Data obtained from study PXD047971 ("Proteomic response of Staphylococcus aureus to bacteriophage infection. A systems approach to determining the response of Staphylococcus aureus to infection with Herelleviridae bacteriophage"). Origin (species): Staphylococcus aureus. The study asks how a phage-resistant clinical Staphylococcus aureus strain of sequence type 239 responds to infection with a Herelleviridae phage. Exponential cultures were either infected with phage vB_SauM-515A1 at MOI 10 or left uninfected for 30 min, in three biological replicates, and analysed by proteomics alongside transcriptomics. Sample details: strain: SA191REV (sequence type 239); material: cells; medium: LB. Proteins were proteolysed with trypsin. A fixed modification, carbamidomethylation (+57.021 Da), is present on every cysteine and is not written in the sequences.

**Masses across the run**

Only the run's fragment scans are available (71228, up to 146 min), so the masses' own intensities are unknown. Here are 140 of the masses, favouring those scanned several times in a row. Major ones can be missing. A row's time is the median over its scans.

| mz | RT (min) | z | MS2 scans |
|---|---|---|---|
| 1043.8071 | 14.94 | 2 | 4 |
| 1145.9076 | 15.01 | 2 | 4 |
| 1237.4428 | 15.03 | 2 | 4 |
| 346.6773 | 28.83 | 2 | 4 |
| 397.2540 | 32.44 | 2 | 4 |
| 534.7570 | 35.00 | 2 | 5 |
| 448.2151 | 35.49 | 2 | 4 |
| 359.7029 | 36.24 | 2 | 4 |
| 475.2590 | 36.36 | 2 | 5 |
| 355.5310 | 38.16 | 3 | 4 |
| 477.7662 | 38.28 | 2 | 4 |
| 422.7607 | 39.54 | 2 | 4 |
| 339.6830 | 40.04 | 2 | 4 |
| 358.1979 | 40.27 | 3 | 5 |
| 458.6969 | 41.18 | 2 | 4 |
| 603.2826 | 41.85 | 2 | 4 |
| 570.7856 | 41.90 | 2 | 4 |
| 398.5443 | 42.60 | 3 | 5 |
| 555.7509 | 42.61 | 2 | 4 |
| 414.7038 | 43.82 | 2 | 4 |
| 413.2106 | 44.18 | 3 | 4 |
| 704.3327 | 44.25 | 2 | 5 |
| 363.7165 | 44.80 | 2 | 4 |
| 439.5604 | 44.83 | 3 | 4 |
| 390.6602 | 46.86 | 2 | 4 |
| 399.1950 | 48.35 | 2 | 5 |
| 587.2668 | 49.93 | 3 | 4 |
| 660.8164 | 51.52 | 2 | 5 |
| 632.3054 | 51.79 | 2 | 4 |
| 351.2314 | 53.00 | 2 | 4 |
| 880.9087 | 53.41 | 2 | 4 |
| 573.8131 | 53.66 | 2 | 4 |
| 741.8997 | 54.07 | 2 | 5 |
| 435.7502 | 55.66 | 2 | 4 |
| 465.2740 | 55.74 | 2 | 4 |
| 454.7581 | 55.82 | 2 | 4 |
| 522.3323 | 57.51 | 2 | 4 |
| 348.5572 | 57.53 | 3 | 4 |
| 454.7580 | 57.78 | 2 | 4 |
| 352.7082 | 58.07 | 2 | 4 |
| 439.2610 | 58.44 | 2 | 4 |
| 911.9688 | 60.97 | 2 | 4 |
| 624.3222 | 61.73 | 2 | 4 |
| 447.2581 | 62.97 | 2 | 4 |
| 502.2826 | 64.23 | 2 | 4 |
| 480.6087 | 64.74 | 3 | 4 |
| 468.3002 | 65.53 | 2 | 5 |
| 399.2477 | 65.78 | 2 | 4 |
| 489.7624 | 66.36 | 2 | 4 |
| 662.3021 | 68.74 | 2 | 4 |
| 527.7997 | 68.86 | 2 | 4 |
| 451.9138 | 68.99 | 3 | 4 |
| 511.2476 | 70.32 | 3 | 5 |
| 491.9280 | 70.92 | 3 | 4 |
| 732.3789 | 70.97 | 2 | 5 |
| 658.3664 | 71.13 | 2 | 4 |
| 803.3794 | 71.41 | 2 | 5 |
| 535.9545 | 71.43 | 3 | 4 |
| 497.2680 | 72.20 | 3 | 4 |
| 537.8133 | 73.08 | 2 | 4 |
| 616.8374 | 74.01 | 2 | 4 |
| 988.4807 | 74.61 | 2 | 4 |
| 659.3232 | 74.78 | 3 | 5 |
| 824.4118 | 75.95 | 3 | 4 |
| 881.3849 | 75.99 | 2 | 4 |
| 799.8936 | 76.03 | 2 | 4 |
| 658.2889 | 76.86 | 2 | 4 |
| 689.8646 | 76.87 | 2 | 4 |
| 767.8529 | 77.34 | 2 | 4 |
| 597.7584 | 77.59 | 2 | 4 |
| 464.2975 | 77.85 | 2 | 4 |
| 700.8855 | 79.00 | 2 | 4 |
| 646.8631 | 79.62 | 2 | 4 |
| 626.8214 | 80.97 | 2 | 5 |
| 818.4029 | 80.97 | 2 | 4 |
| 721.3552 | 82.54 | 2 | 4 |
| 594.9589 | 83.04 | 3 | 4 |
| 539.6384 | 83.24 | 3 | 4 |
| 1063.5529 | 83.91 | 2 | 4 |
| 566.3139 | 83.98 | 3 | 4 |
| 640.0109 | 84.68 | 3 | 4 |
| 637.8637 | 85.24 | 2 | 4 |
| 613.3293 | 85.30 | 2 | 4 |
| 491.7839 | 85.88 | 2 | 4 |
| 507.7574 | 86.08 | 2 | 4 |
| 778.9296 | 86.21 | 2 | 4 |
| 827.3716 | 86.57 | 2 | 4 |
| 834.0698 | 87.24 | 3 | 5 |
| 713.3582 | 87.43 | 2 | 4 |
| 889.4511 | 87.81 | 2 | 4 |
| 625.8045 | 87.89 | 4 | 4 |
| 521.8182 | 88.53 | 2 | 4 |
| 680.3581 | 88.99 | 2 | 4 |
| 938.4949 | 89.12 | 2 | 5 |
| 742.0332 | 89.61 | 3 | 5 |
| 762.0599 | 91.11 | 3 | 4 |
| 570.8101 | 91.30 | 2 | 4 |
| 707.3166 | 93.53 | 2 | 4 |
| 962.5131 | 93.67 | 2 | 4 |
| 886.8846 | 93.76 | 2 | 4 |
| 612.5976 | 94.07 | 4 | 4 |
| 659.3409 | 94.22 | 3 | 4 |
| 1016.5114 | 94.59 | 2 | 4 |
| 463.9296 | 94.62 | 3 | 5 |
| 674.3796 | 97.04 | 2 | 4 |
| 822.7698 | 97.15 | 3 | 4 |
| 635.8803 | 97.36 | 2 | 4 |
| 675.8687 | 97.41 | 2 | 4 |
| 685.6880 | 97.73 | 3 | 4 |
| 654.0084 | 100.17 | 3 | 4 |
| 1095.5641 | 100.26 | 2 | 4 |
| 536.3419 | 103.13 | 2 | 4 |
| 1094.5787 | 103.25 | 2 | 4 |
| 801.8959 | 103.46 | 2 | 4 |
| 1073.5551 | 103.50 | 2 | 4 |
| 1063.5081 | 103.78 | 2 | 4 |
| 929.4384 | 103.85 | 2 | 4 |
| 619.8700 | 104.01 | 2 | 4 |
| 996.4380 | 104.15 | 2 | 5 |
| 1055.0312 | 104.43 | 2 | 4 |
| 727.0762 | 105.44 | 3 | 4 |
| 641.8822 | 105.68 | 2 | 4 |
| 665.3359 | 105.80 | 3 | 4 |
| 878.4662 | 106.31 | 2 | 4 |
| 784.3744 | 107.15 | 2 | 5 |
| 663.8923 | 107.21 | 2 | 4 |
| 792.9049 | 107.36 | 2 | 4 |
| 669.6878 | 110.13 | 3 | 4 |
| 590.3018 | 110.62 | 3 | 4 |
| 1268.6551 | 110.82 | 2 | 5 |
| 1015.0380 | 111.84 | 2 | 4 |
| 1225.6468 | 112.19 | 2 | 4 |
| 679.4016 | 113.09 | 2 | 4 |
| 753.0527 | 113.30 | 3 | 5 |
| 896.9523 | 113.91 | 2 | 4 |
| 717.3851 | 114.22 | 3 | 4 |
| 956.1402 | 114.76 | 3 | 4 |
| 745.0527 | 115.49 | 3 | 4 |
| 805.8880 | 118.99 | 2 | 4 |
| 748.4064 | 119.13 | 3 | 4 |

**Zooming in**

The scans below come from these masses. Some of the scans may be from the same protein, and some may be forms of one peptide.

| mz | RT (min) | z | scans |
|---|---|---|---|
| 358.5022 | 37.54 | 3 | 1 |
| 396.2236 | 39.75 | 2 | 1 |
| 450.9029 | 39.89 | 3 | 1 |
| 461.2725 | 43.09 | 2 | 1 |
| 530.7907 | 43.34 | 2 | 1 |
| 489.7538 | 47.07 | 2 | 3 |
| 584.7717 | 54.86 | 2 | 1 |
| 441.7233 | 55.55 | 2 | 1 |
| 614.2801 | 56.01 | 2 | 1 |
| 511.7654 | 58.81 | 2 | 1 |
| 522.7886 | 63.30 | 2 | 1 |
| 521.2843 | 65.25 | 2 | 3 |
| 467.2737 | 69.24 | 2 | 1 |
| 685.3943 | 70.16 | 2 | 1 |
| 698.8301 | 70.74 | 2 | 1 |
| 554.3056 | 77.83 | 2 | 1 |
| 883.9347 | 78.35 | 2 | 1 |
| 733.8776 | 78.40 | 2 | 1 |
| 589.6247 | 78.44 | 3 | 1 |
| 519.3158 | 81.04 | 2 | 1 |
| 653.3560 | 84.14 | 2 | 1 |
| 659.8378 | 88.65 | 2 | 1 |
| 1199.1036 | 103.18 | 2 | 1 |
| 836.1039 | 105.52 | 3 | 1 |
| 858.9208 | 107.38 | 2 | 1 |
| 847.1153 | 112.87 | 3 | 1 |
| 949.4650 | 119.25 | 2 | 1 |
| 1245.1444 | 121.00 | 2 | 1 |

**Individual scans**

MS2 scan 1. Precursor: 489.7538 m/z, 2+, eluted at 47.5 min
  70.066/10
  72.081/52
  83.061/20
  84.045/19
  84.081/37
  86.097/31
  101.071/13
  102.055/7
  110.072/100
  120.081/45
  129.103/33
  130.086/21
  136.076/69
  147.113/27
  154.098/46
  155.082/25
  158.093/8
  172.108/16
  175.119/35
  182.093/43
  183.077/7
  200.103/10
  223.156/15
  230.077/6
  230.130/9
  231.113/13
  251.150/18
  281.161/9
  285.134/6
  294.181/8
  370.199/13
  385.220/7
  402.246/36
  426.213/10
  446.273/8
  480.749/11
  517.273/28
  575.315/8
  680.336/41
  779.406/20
Best candidate: QAVYDNIR
ID confidence: 99%
Source protein: UPF0122 protein SAV1236 (SAV1236, P67248)
Ion assignments:
mz,ion
72.081,imm. V
84.045,imm. Q-NH3
86.097,imm. L/I
101.071,a1
136.076,imm. Y
158.093,y1-NH3
172.108,a2
175.119,y1
182.093,b2-H2O
183.077,b2-NH3
200.103,b2
230.077,internal-DN
281.161,b3-H2O
385.220,y3-NH3
402.246,y3
480.749,p-H2O 2+
517.273,y4
680.336,y5
779.406,y6

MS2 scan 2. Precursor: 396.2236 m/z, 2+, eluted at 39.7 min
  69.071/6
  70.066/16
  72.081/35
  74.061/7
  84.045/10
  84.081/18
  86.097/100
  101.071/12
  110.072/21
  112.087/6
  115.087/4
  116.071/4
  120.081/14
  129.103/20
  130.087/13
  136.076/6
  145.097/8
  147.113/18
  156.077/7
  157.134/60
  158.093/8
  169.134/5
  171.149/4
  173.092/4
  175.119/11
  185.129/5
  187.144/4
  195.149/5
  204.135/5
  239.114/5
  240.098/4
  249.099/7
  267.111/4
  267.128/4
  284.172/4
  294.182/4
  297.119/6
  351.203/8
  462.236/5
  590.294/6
Best candidate: AIQQGFK
ID confidence: 70%
Next best: something else (prob. 30%)
Source protein: DNA topoisomerase 3 (topB, Q99S17), if the peptide is right
Ion assignments:
mz,ion
84.045,imm. Q-NH3
84.081,imm. K-NH3
86.097,imm. L/I
101.071,imm. Q
120.081,imm. F
129.103,y1-H2O
130.087,y1-NH3
147.113,y1
157.134,a2
185.129,b2
294.182,y2
351.203,y3
462.236,y4-NH3
590.294,y5-NH3

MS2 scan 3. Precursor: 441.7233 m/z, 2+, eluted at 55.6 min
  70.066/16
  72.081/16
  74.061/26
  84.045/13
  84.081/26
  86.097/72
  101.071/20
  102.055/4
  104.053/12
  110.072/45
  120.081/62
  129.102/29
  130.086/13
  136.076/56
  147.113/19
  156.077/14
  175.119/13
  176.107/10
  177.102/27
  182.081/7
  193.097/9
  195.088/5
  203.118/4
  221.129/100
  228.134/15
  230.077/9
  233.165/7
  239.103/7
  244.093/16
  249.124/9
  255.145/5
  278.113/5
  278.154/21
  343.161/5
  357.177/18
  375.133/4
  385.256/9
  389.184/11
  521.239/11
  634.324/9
Best candidate: TFINEMK
ID confidence: 98%
Source protein: DNA topoisomerase 3 (topB, Q99S17)
Ion assignments:
mz,ion
74.061,a1
84.045,imm. E-H2O
84.081,imm. K-NH3
86.097,imm. L/I
102.055,imm. E
104.053,imm. M
120.081,imm. F
129.102,y1-H2O
130.086,y1-NH3
147.113,y1
221.129,a2
228.134,internal-IN
244.093,internal-NE
249.124,b2
278.154,y2
357.177,internal-INE
375.133,internal-NEM
389.184,y3-H2O
521.239,y4
634.324,y5

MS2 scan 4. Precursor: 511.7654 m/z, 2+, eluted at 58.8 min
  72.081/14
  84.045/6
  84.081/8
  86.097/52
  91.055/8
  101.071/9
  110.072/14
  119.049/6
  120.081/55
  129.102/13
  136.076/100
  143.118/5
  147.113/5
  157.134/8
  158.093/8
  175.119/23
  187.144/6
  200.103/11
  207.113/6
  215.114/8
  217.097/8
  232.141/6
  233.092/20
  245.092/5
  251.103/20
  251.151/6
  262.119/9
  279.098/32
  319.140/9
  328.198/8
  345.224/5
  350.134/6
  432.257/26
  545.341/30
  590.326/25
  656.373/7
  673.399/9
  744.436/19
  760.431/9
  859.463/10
Best candidate: YDAQLSLGR
ID confidence: 99%
Source protein: DNA topoisomerase 3 (topB, Q99S17)
Ion assignments:
mz,ion
84.045,imm. Q-NH3
86.097,imm. L/I
101.071,imm. Q
136.076,imm. Y
158.093,y1-NH3
175.119,y1
200.103,internal-AQ
215.114,y2-NH3
232.141,y2
251.103,a2
279.098,b2
328.198,y3-NH3
345.224,y3
350.134,b3
432.257,y4
545.341,y5
656.373,y6-NH3
673.399,y6
744.436,y7
859.463,y8

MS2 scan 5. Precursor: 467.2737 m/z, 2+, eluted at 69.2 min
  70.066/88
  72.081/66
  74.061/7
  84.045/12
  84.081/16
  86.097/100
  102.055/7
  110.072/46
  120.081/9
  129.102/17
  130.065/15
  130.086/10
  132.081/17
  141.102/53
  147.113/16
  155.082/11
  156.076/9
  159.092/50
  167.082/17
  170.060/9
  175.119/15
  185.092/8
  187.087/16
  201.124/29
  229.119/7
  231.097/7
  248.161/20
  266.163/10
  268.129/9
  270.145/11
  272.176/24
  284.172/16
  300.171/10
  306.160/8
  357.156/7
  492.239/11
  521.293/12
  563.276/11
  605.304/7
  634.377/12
Best candidate: LWISSVTK
ID confidence: 98%
Source protein: DNA topoisomerase 3 (topB, Q99S17)
Ion assignments:
mz,ion
72.081,imm. V
74.061,imm. T
84.081,imm. K-NH3
86.097,imm. L/I
129.102,y1-H2O
130.086,y1-NH3
147.113,y1
159.092,imm. W
248.161,y2
272.176,a2
300.171,b2
521.293,y5
634.377,y6

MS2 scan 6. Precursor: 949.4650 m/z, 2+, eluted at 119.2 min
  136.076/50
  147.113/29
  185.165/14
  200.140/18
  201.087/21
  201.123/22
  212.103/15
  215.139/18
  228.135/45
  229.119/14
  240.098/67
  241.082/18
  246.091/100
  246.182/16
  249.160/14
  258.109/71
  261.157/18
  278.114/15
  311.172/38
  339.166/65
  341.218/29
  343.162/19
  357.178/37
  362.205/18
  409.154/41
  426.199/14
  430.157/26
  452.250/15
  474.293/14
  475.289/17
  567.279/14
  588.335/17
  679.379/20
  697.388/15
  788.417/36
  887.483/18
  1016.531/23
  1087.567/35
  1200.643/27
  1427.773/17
Best candidate: MNYLFDFYQSLLTNK isolated at M+1
ID confidence: 80%
Next best: something else (prob. 20%)
Source protein: UPF0122 protein SAV1236 (SAV1236, P67248), if the peptide is right
Ion assignments:
mz,ion
136.076,imm. Y
147.113,y1
246.091,b2
261.157,y2
362.205,y3
409.154,b3
475.289,y4

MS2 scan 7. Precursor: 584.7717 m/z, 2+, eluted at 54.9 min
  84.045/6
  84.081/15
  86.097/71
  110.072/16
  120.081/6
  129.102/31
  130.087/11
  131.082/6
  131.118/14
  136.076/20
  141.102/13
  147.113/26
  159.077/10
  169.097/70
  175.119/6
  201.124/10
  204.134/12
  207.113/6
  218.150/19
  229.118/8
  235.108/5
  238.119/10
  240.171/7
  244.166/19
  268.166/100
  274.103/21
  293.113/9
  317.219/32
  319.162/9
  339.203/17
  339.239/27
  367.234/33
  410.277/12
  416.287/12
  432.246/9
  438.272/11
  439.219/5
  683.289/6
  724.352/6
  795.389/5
Best candidate: TGDLVEDYEK
ID confidence: 99%
Source protein: UPF0122 protein SAV1236 (SAV1236, P67248)
Ion assignments:
mz,ion
84.045,imm. E-H2O
84.081,imm. K-NH3
86.097,imm. L/I
129.102,y1-H2O
130.087,y1-NH3
131.082,a2
136.076,imm. Y
147.113,y1
159.077,b2
274.103,b3
439.219,y3
683.289,y5

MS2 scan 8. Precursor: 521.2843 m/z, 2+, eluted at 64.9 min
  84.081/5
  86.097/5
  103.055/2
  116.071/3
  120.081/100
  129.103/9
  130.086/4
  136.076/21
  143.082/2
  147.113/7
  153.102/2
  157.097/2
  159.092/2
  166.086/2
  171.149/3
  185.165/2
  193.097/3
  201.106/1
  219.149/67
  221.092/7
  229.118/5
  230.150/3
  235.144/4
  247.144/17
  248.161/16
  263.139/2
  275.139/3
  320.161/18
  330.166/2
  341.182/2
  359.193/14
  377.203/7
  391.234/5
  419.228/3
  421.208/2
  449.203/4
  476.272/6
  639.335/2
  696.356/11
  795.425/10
Best candidate: FVVGYVETK
ID confidence: 99%
Source protein: tRNA-binding domain-containing protein (pheT_3, A0A0Z0XGB4)
Ion assignments:
mz,ion
84.081,imm. K-NH3
120.081,imm. F
129.103,y1-H2O
130.086,y1-NH3
136.076,imm. Y
147.113,y1
157.097,internal-VG
193.097,internal-GY-CO
219.149,a2
221.092,internal-GY
229.118,internal-VE
230.150,y2-H2O
235.144,internal-YV-CO
247.144,b2
248.161,y2
263.139,internal-YV
320.161,internal-VGY
330.166,internal-VET
359.193,y3-H2O
377.203,y3
419.228,internal-VVGY
449.203,internal-GYVE
476.272,y4
639.335,y5
696.356,y6
795.425,y7

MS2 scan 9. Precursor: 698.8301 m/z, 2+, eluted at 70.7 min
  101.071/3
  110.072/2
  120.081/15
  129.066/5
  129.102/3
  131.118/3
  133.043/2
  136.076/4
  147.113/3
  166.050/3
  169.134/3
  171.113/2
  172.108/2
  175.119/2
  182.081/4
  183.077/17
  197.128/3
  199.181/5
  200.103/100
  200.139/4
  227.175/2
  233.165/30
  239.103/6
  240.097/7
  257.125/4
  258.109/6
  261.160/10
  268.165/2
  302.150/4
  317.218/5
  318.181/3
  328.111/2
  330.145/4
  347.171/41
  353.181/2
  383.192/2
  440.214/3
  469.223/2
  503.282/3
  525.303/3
Best candidate: no peptide assigned

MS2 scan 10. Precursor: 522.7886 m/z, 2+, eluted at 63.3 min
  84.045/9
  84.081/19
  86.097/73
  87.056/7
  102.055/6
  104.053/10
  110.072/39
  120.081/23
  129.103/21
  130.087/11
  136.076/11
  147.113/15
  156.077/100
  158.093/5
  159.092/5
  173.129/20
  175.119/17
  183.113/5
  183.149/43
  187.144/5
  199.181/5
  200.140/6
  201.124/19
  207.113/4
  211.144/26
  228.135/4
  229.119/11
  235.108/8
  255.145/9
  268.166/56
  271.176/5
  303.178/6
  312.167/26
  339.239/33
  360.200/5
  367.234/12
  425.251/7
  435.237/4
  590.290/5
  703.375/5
Best candidate: DIIIATDAGR
ID confidence: 99%
Source protein: DNA topoisomerase 3 (topB, Q99S17)
Ion assignments:
mz,ion
86.097,imm. L/I
158.093,y1-NH3
175.119,y1
201.124,a2
229.119,b2
303.178,y3
590.290,y6
703.375,y7

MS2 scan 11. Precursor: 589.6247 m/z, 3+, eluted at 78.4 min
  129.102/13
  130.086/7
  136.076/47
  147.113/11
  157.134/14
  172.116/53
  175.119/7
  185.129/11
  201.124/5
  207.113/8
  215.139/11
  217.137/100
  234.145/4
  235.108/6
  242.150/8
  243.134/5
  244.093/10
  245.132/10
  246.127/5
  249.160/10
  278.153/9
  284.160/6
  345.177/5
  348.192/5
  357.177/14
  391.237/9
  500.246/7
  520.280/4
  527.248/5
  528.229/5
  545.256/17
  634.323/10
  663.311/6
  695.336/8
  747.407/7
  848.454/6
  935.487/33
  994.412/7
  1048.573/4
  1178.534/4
Best candidate: LAYLQALTDDYHESK
ID confidence: 99%
Source protein: DUF86 domain-containing protein (yutE, A0A0E7MS50)
Ion assignments:
mz,ion
129.102,y1-H2O
130.086,y1-NH3
136.076,imm. Y
147.113,y1
157.134,a2
185.129,b2
234.145,y2
345.177,y3-H2O
348.192,b3
500.246,y4
663.311,y5
994.412,y8
1178.534,y10
Probable second peptide in the scan: MISTLNEIMK, 2+, precursor 590.31. Ions: b2 245.132, y2 278.153, y3 391.237, y4 520.280, y5 634.323, y6 747.407, y7 848.454, y8 935.487, y9 1048.573

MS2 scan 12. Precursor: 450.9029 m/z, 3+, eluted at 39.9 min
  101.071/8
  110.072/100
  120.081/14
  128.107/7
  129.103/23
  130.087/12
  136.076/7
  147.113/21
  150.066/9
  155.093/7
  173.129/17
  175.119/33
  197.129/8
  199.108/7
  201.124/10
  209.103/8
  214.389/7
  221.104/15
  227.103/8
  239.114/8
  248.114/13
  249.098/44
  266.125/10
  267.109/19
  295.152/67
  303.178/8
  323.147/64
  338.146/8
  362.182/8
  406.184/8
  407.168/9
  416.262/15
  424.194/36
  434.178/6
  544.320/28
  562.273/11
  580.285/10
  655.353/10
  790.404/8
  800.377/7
Best candidate: QHLSNPEQIQR isolated at M+1
ID confidence: 99%
Source protein: UPF0122 protein SAV1236 (SAV1236, P67248)
Ion assignments:
mz,ion
101.071,a1
110.072,imm. H
173.129,internal-LS-CO
175.119,y1
199.108,internal-PE-CO
201.124,internal-LS
227.103,internal-PE
248.114,b2-H2O
249.098,b2-NH3
266.125,b2
303.178,y2
362.182,b3-NH3
416.262,y3
544.320,y4
562.273,b5-H2O
580.285,b5
655.353,y5-H2O

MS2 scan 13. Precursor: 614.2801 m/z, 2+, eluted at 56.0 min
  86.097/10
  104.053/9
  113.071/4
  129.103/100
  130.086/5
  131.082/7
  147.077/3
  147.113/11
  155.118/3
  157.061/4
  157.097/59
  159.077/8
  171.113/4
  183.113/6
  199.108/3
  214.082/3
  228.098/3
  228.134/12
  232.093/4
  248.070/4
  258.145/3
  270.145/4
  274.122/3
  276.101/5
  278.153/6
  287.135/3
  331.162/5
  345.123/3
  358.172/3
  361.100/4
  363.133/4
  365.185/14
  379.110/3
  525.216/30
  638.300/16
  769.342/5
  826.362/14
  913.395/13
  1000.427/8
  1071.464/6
Best candidate: GVASSGMICSMK
ID confidence: 99%
Source protein: tRNA-binding domain-containing protein (pheT_3, A0A0Z0XGB4)
Ion assignments:
mz,ion
86.097,imm. L/I
104.053,imm. M
129.103,a2
130.086,y1-NH3
131.082,internal-AS-CO
147.113,y1
157.097,b2
159.077,internal-AS
171.113,internal-VA
214.082,internal-SSG-H2O
228.134,b3
232.093,internal-SSG
248.070,internal-CS
258.145,internal-VAS
274.122,internal-IC
276.101,internal-SGM
278.153,y2
361.100,internal-CSM-H2O
363.133,internal-SSGM
365.185,y3
379.110,internal-CSM
525.216,y4
638.300,y5
769.342,y6
826.362,y7
913.395,y8
1000.427,y9
1071.464,y10

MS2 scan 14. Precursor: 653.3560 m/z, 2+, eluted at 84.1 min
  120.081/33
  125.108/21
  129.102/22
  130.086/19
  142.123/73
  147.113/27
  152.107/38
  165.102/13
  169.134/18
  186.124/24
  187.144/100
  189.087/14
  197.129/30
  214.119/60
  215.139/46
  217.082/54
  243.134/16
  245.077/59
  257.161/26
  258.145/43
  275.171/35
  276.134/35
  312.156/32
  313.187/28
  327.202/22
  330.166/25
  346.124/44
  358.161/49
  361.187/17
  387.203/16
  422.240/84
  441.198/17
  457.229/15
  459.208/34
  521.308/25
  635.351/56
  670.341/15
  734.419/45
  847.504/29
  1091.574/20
Best candidate: LTDELVNVFQK
ID confidence: 99%
Source protein: tRNA-binding domain-containing protein (pheT_3, A0A0Z0XGB4)
Ion assignments:
mz,ion
120.081,imm. F
129.102,y1-H2O
130.086,y1-NH3
147.113,y1
186.124,internal-VN-CO
187.144,a2
189.087,internal-TD-CO
197.129,b2-H2O
214.119,internal-VN
215.139,b2
217.082,internal-TD
243.134,internal-EL
245.077,internal-DE
257.161,y2-H2O
258.145,y2-NH3
275.171,y2
276.134,internal-FQ
312.156,b3-H2O
313.187,internal-VNV
327.202,internal-LVN
330.166,b3
346.124,internal-TDE
358.161,internal-DEL
361.187,internal-NVF
422.240,y3
441.198,b4-H2O
457.229,internal-DELV
459.208,b4
521.308,y4
635.351,y5
734.419,y6
847.504,y7
1091.574,y9

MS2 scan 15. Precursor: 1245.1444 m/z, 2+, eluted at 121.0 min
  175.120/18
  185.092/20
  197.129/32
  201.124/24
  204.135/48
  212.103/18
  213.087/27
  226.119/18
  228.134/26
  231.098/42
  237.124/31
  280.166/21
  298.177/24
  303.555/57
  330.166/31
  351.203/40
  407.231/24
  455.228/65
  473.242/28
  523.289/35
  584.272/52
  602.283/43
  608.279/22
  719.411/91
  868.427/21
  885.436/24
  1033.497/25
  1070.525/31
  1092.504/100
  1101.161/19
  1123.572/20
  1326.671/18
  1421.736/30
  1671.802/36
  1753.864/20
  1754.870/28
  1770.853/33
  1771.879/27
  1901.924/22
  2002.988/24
Best candidate: [Gln->pyro-Glu]-QFITEVTTFLHQENVPVTAFGK
ID confidence: 90%
Source protein: DUF86 domain-containing protein (yutE, A0A0E7MS50)
Ion assignments:
mz,ion
197.129,internal-VP
201.124,internal-VT
204.135,y2
213.087,internal-TE-H2O
231.098,internal-TE
280.166,internal-PVT-H2O
298.177,internal-PVT
330.166,internal-TEV
351.203,y3
455.228,b4-H2O
473.242,b4
523.289,y5
584.272,b5-H2O
602.283,b5
719.411,y7
885.436,b8-H2O
1033.497,b9-NH3
1326.671,y12
1671.802,b14
1753.864,b15-NH3
1754.870,b15-NH3 isotope

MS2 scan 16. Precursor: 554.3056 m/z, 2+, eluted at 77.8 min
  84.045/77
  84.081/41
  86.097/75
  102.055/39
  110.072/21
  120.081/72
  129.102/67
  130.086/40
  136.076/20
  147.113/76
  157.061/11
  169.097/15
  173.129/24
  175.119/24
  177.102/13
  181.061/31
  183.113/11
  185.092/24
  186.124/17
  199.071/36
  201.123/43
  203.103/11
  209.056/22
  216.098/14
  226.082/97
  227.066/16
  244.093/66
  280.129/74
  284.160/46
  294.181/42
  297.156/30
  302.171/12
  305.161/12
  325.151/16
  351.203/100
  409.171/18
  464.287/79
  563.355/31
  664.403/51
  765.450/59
Best candidate: ENVTTVLGFK
ID confidence: 99%
Source protein: DNA topoisomerase 3 (topB, Q99S17)
Ion assignments:
mz,ion
84.045,imm. E-H2O
84.081,imm. K-NH3
86.097,imm. L/I
102.055,a1
120.081,imm. F
129.102,y1-H2O
130.086,y1-NH3
147.113,y1
173.129,internal-VT-CO
183.113,internal-VT-H2O
185.092,internal-TT-H2O
201.123,internal-VT
203.103,internal-TT
216.098,a2
226.082,b2-H2O
227.066,b2-NH3
244.093,b2
284.160,internal-VTT-H2O
294.181,y2
302.171,internal-VTT
325.151,b3-H2O
351.203,y3
464.287,y4
563.355,y5
664.403,y6
765.450,y7

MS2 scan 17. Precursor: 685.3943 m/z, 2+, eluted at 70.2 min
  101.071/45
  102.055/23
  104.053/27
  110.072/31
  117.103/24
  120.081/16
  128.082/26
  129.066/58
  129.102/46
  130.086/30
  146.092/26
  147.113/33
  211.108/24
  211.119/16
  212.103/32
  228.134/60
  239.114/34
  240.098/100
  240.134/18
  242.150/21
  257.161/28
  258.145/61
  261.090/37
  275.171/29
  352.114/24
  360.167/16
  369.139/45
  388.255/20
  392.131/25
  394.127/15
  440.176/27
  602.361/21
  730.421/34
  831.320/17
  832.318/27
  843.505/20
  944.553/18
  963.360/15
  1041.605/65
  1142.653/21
Best candidate: VQTPTIQLVNTR
ID confidence: 99%
Source protein: DNA topoisomerase 3 (topB, Q99S17)
Ion assignments:
mz,ion
101.071,imm. Q
211.108,b2-NH3
228.134,b2
602.361,y5
730.421,y6
843.505,y7
944.553,y8
1041.605,y9
1142.653,y10

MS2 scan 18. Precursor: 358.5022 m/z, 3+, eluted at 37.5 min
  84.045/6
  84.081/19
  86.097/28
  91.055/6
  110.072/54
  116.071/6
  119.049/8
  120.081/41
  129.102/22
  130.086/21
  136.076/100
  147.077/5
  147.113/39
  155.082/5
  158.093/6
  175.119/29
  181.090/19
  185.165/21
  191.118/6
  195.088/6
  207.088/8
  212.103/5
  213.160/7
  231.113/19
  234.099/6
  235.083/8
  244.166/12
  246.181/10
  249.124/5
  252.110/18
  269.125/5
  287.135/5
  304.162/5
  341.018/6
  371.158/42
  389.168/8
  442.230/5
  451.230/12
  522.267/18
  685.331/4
Best candidate: HNHYAFER
ID confidence: 99%
Source protein: DUF86 domain-containing protein (yutE, A0A0E7MS50)
Ion assignments:
mz,ion
84.045,imm. E-H2O
110.072,imm. H
120.081,imm. F
136.076,imm. Y
158.093,y1-NH3
175.119,y1
195.088,b3 2+
234.099,b2-H2O
235.083,b2-NH3
252.110,b2
287.135,y2-NH3
304.162,y2
371.158,b3-H2O
389.168,b3
451.230,y3
522.267,y4
685.331,y5

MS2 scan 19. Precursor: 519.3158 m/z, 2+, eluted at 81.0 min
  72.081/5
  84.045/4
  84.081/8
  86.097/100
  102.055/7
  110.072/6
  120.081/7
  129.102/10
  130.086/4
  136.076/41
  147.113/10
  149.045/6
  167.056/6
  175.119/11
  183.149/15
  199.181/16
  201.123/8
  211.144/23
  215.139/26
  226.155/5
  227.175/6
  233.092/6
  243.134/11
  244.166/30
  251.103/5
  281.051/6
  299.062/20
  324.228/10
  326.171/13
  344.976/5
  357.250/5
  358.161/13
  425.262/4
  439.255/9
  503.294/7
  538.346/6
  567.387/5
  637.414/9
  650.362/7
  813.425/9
Best candidate: LEDLPIIPK
ID confidence: 99%
Source protein: DNA topoisomerase 3 (topB, Q99S17)
Ion assignments:
mz,ion
84.045,imm. E-H2O
84.081,imm. K-NH3
86.097,imm. L/I
102.055,imm. E
129.102,y1-H2O
130.086,y1-NH3
147.113,y1
183.149,internal-LP-CO
199.181,internal-II-CO
211.144,internal-LP
215.139,a2
226.155,y2-H2O
227.175,internal-II
243.134,b2
244.166,y2
324.228,internal-LPI
326.171,internal-DLP
357.250,y3
358.161,b3
439.255,internal-DLPI
567.387,y5

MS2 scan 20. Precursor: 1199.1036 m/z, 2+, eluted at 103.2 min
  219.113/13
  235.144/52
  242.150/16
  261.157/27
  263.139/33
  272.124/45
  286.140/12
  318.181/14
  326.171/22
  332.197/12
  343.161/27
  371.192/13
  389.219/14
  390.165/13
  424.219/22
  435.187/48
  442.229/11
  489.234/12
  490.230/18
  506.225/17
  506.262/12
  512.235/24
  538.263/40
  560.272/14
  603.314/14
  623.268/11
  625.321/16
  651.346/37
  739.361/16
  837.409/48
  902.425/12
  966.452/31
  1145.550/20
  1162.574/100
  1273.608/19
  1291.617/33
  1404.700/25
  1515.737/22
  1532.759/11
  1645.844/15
Best candidate: YVGDVAFLQIEPVEGELNYNK
ID confidence: 99%
Source protein: tRNA-binding domain-containing protein (pheT_3, A0A0Z0XGB4)
Ion assignments:
mz,ion
219.113,internal-AF
235.144,a2
242.150,internal-LQ
261.157,y2
263.139,b2
272.124,internal-VGD
286.140,internal-DVA
318.181,internal-VAF
326.171,internal-EPV
332.197,internal-AFL
343.161,internal-GDVA
371.192,internal-QIE
389.219,internal-FLQ
424.219,y3
435.187,b4
512.235,internal-PVEGE
538.263,y4
625.321,internal-PVEGEL
651.346,y5
837.409,y7
966.452,y8
1145.550,y10-NH3
1162.574,y10
1273.608,y11-H2O
1291.617,y11
1404.700,y12
1515.737,y13-NH3
1532.759,y13
1645.844,y14

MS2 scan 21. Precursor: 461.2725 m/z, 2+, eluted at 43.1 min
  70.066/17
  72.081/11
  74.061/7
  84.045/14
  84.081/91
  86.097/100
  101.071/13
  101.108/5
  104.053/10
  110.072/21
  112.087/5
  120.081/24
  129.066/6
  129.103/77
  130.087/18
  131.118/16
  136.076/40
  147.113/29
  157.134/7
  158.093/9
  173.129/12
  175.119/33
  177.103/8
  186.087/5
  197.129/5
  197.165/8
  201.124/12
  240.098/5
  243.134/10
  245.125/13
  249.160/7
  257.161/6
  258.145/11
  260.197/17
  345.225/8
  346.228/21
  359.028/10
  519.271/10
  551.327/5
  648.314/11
Best candidate: KLELYQK
ID confidence: 50%
Next best: something else (prob. 50%)
Source protein: UPF0122 protein SAV1236 (SAV1236, P67248), if the peptide is right
Ion assignments:
mz,ion
84.045,imm. E-H2O
84.081,imm. K-NH3
86.097,imm. L/I
101.071,imm. Q
101.108,a1
129.103,y1-H2O
130.087,y1-NH3
136.076,imm. Y
147.113,y1
257.161,y2-H2O
258.145,y2-NH3
551.327,y4

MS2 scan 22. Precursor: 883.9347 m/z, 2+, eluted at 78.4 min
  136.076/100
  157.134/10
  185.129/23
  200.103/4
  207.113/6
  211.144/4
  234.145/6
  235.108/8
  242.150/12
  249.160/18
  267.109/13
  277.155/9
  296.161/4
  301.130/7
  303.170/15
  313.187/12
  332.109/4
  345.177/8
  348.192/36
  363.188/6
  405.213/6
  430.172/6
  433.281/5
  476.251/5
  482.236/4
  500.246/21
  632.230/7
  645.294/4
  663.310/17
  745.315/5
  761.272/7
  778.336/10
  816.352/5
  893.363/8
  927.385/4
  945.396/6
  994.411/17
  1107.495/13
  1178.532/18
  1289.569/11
The same neutral mass as scan 11, at another charge and at about the same time. The peaks in common include that scan's b2, b3, y2, y4, y5, y8 and y10.
Best candidate: LAYLQALTDDYHESK
ID confidence: 99%
Source protein: DUF86 domain-containing protein (yutE, A0A0E7MS50)
Ion assignments:
mz,ion
136.076,imm. Y
157.134,a2
185.129,b2
200.103,internal-QA
207.113,internal-AY-CO
234.145,y2
235.108,internal-AY
242.150,internal-LQ
249.160,internal-YL-CO
267.109,internal-HE
277.155,internal-YL
301.130,internal-YH
313.187,internal-LQA
332.109,internal-TDD
345.177,y3-H2O
348.192,b3
363.188,y3
405.213,internal-YLQ
430.172,internal-YHE
476.251,internal-AYLQ
482.236,y4-H2O
500.246,y4
645.294,y5-H2O
663.310,y5
778.336,y6
893.363,y7
994.411,y8
1107.495,y9
1178.532,y10
1289.569,y11-NH3

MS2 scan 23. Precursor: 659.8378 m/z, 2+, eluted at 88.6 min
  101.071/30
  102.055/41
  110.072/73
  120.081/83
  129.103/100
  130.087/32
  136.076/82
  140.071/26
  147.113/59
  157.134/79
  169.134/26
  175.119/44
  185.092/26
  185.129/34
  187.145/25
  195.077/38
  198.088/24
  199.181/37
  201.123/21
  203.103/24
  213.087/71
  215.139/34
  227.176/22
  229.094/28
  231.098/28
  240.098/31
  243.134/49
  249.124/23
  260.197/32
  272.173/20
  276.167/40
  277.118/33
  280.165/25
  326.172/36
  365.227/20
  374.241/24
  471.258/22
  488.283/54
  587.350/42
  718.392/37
Best candidate: ETLEQMVNNLK
ID confidence: 99%
Source protein: DNA topoisomerase 3 (topB, Q99S17)
Ion assignments:
mz,ion
101.071,imm. Q
102.055,a1
129.103,y1-H2O
130.087,y1-NH3
147.113,y1
203.103,a2
213.087,b2-H2O
231.098,b2
260.197,y2
326.172,b3-H2O
374.241,y3
471.258,y4-NH3
488.283,y4
587.350,y5
718.392,y6

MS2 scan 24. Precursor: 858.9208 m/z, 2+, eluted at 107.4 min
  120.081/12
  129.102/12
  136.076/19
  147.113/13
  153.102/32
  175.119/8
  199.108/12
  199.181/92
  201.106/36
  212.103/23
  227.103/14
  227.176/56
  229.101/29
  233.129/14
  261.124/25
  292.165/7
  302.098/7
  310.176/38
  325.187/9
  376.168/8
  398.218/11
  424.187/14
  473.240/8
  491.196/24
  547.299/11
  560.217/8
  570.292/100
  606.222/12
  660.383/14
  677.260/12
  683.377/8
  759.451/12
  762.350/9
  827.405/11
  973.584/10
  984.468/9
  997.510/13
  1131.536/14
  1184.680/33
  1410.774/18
Best candidate: IIMPMFDDALPYYK
ID confidence: 99%
Source protein: DUF86 domain-containing protein (yutE, A0A0E7MS50)
Ion assignments:
mz,ion
120.081,imm. F
129.102,y1-H2O
136.076,imm. Y
147.113,y1
199.181,a2
201.106,internal-MP-CO
227.176,b2
229.101,internal-MP
233.129,internal-PY-CO
261.124,internal-PY
292.165,y2-H2O
302.098,internal-DDA
310.176,y2
376.168,internal-PMF
424.187,internal-PYY
473.240,y3
491.196,internal-PMFD
570.292,y4
606.222,internal-PMFDD
677.260,internal-PMFDDA
683.377,y5
984.468,y8
1131.536,y9
Probable second peptide in the scan: FLHSLDNLGPAPEPNLTVLWSVR, 3+, precursor 859.13. Ions: y1 175.119, b3 398.218, y4 547.299, y5 660.383, y6 759.451, b7 827.405, y8 973.584, b9 997.510, y10 1184.680, y12 1410.774

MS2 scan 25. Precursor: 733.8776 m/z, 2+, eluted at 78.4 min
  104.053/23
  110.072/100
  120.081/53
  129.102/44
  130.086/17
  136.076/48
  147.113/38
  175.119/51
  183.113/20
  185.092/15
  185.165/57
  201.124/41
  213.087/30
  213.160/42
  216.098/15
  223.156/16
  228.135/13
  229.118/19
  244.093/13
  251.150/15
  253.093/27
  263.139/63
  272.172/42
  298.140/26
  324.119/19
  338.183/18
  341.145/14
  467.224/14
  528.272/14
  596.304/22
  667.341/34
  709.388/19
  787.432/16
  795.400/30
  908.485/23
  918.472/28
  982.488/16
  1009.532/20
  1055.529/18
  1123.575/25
Best candidate: ETLNTLQSLYER
ID confidence: 99%
Source protein: DNA topoisomerase 3 (topB, Q99S17)
Ion assignments:
mz,ion
136.076,imm. Y
175.119,y1
213.087,b2-H2O
467.224,y3
667.341,y5
795.400,y6
908.485,y7
1009.532,y8
1123.575,y9

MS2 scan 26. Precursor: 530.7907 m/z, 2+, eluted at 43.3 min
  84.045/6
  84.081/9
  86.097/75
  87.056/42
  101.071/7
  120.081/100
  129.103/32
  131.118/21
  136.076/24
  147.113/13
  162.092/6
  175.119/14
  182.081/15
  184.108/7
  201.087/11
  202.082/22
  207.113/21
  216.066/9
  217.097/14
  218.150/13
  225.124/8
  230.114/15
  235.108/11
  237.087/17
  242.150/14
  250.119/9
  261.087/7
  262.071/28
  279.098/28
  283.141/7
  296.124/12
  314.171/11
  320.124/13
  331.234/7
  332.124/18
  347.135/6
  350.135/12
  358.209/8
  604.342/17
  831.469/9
Best candidate: QTGGIGTVATR
ID confidence: 90%
Source protein: DNA topoisomerase 3 (topB, Q99S17)
Ion assignments:
mz,ion
84.045,imm. Q-NH3
86.097,imm. L/I
101.071,a1
175.119,y1
230.114,b2
604.342,y6
831.469,y9

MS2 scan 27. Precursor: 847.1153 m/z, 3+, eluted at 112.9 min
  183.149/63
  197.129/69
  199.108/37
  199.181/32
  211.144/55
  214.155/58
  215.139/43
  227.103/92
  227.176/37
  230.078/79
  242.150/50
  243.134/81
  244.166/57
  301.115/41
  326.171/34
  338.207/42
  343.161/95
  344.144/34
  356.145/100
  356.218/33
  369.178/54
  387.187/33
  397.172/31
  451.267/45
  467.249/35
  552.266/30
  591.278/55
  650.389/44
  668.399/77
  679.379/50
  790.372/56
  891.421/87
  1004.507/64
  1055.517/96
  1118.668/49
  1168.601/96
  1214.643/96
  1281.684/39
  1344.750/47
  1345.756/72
Best candidate: QILELAPEELTSPLLTAQWEEK isolated at M+1
ID confidence: 85%
Next best: something else (prob. 15%)
Source protein: DNA topoisomerase 3 (topB, Q99S17)
Ion assignments:
mz,ion
214.155,a2
242.150,b2
338.207,b3-NH3
356.145,internal-PEE
356.218,internal-ILE
387.187,y3-H2O
467.249,b4-NH3
591.278,y4
650.389,b6-H2O
668.399,b6
790.372,y6
891.421,y7
1004.507,y8
1214.643,y10

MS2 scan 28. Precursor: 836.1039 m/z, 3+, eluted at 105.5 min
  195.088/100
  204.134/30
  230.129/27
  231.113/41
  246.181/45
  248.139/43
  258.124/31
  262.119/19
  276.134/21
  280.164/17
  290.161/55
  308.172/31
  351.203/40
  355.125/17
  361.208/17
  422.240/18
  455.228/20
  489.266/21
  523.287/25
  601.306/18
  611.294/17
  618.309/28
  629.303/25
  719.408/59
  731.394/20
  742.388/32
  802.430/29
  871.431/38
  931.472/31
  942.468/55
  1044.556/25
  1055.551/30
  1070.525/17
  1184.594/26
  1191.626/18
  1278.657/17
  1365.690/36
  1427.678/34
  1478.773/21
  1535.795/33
Relative to scan 15, this peptide measures about 17.02 Da heavier. The peaks in common include that scan's y2, y3, y5 and y7.
Best candidate: QFITEVTTFLHQENVPVTAFGK
ID confidence: 90%
Source protein: DUF86 domain-containing protein (yutE, A0A0E7MS50)
Ion assignments:
mz,ion
204.134,y2
248.139,a2
258.124,b2-H2O
276.134,b2
351.203,y3
422.240,y4
523.287,y5
719.408,y7
Probable second peptide in the scan: HGLSSFIEALEQDVK, 2+, precursor 836.93. Ions: b2 195.088, y2 246.181, b3 308.172, y3 361.208, y4 489.266, y5 618.309, b6 629.303, y6 731.394, b7 742.388, y7 802.430, b8 871.431, y8 931.472, b9 942.468, y9 1044.556, b10 1055.551, b11 1184.594, y10 1191.626, y11 1278.657, y12 1365.690, b13 1427.678, y13 1478.773, y14 1535.795

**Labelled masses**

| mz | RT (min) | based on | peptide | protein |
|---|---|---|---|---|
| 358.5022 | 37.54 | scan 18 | HNHYAFER | yutE |
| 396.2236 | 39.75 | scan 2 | AIQQGFK (uncertain) | topB, if the peptide is right |
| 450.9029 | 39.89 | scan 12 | QHLSNPEQIQR isolated at M+1 | SAV1236 |
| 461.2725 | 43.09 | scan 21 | KLELYQK (only a guess) | SAV1236, if the peptide is right |
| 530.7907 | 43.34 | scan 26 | QTGGIGTVATR | topB |
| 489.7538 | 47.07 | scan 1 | QAVYDNIR | SAV1236 |
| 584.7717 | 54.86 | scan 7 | TGDLVEDYEK | SAV1236 |
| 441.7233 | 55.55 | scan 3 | TFINEMK | topB |
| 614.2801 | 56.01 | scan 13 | GVASSGMICSMK | tRNA-binding domain-containing protein (A0A0Z0XGB4) |
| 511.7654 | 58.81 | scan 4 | YDAQLSLGR | topB |
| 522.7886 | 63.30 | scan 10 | DIIIATDAGR | topB |
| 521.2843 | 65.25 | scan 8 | FVVGYVETK | tRNA-binding domain-containing protein (A0A0Z0XGB4) |
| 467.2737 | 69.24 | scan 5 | LWISSVTK | topB |
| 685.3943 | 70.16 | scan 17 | VQTPTIQLVNTR | topB |
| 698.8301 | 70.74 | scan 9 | no label | - |
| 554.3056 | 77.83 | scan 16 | ENVTTVLGFK | topB |
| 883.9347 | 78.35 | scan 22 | LAYLQALTDDYHESK | yutE |
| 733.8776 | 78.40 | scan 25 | ETLNTLQSLYER | topB |
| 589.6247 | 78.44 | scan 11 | LAYLQALTDDYHESK | yutE |
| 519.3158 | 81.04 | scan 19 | LEDLPIIPK | topB |
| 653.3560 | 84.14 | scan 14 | LTDELVNVFQK | tRNA-binding domain-containing protein (A0A0Z0XGB4) |
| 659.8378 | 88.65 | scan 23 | ETLEQMVNNLK | topB |
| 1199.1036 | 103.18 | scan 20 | YVGDVAFLQIEPVEGELNYNK | tRNA-binding domain-containing protein (A0A0Z0XGB4) |
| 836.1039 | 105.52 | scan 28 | QFITEVTTFLHQENVPVTAFGK | yutE |
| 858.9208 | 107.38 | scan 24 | IIMPMFDDALPYYK | yutE |
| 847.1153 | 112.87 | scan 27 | QILELAPEELTSPLLTAQWEEK isolated at M+1 | topB |
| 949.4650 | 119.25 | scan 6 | MNYLFDFYQSLLTNK isolated at M+1 (uncertain) | SAV1236, if the peptide is right |
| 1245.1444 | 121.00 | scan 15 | [Gln->pyro-Glu]-QFITEVTTFLHQENVPVTAFGK | yutE |

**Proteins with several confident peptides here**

- Scans 1, 7 and 12: 3 peptides of UPF0122 protein SAV1236 (SAV1236, P67248). These scans cover residues 53-60, 62-71 and 91-101 of its 110 residues. Scans 6 and 21 may belong here too.
- Scans 3, 4, 5, 10, 16, 17, 19, 23, 25, 26 and 27: 11 peptides of DNA topoisomerase 3 (topB, Q99S17). These scans cover residues 62-70, 98-107, 129-136, 181-201, 237-247, 288-299, 418-427, 495-505, 533-554 and 567-573 of its 711 residues. Scan 2 may belong here too.
- Scans 8, 13, 14 and 20: 4 peptides of tRNA-binding domain-containing protein (pheT_3, A0A0Z0XGB4). These scans cover residues 9-29, 78-88, 107-115 and 173-184 of its 212 residues.
- Scans 11, 15, 18, 22, 24 and 28: 4 peptides of DUF86 domain-containing protein (yutE, A0A0E7MS50). These scans cover residues 13-35 and 105-140 of its 144 residues.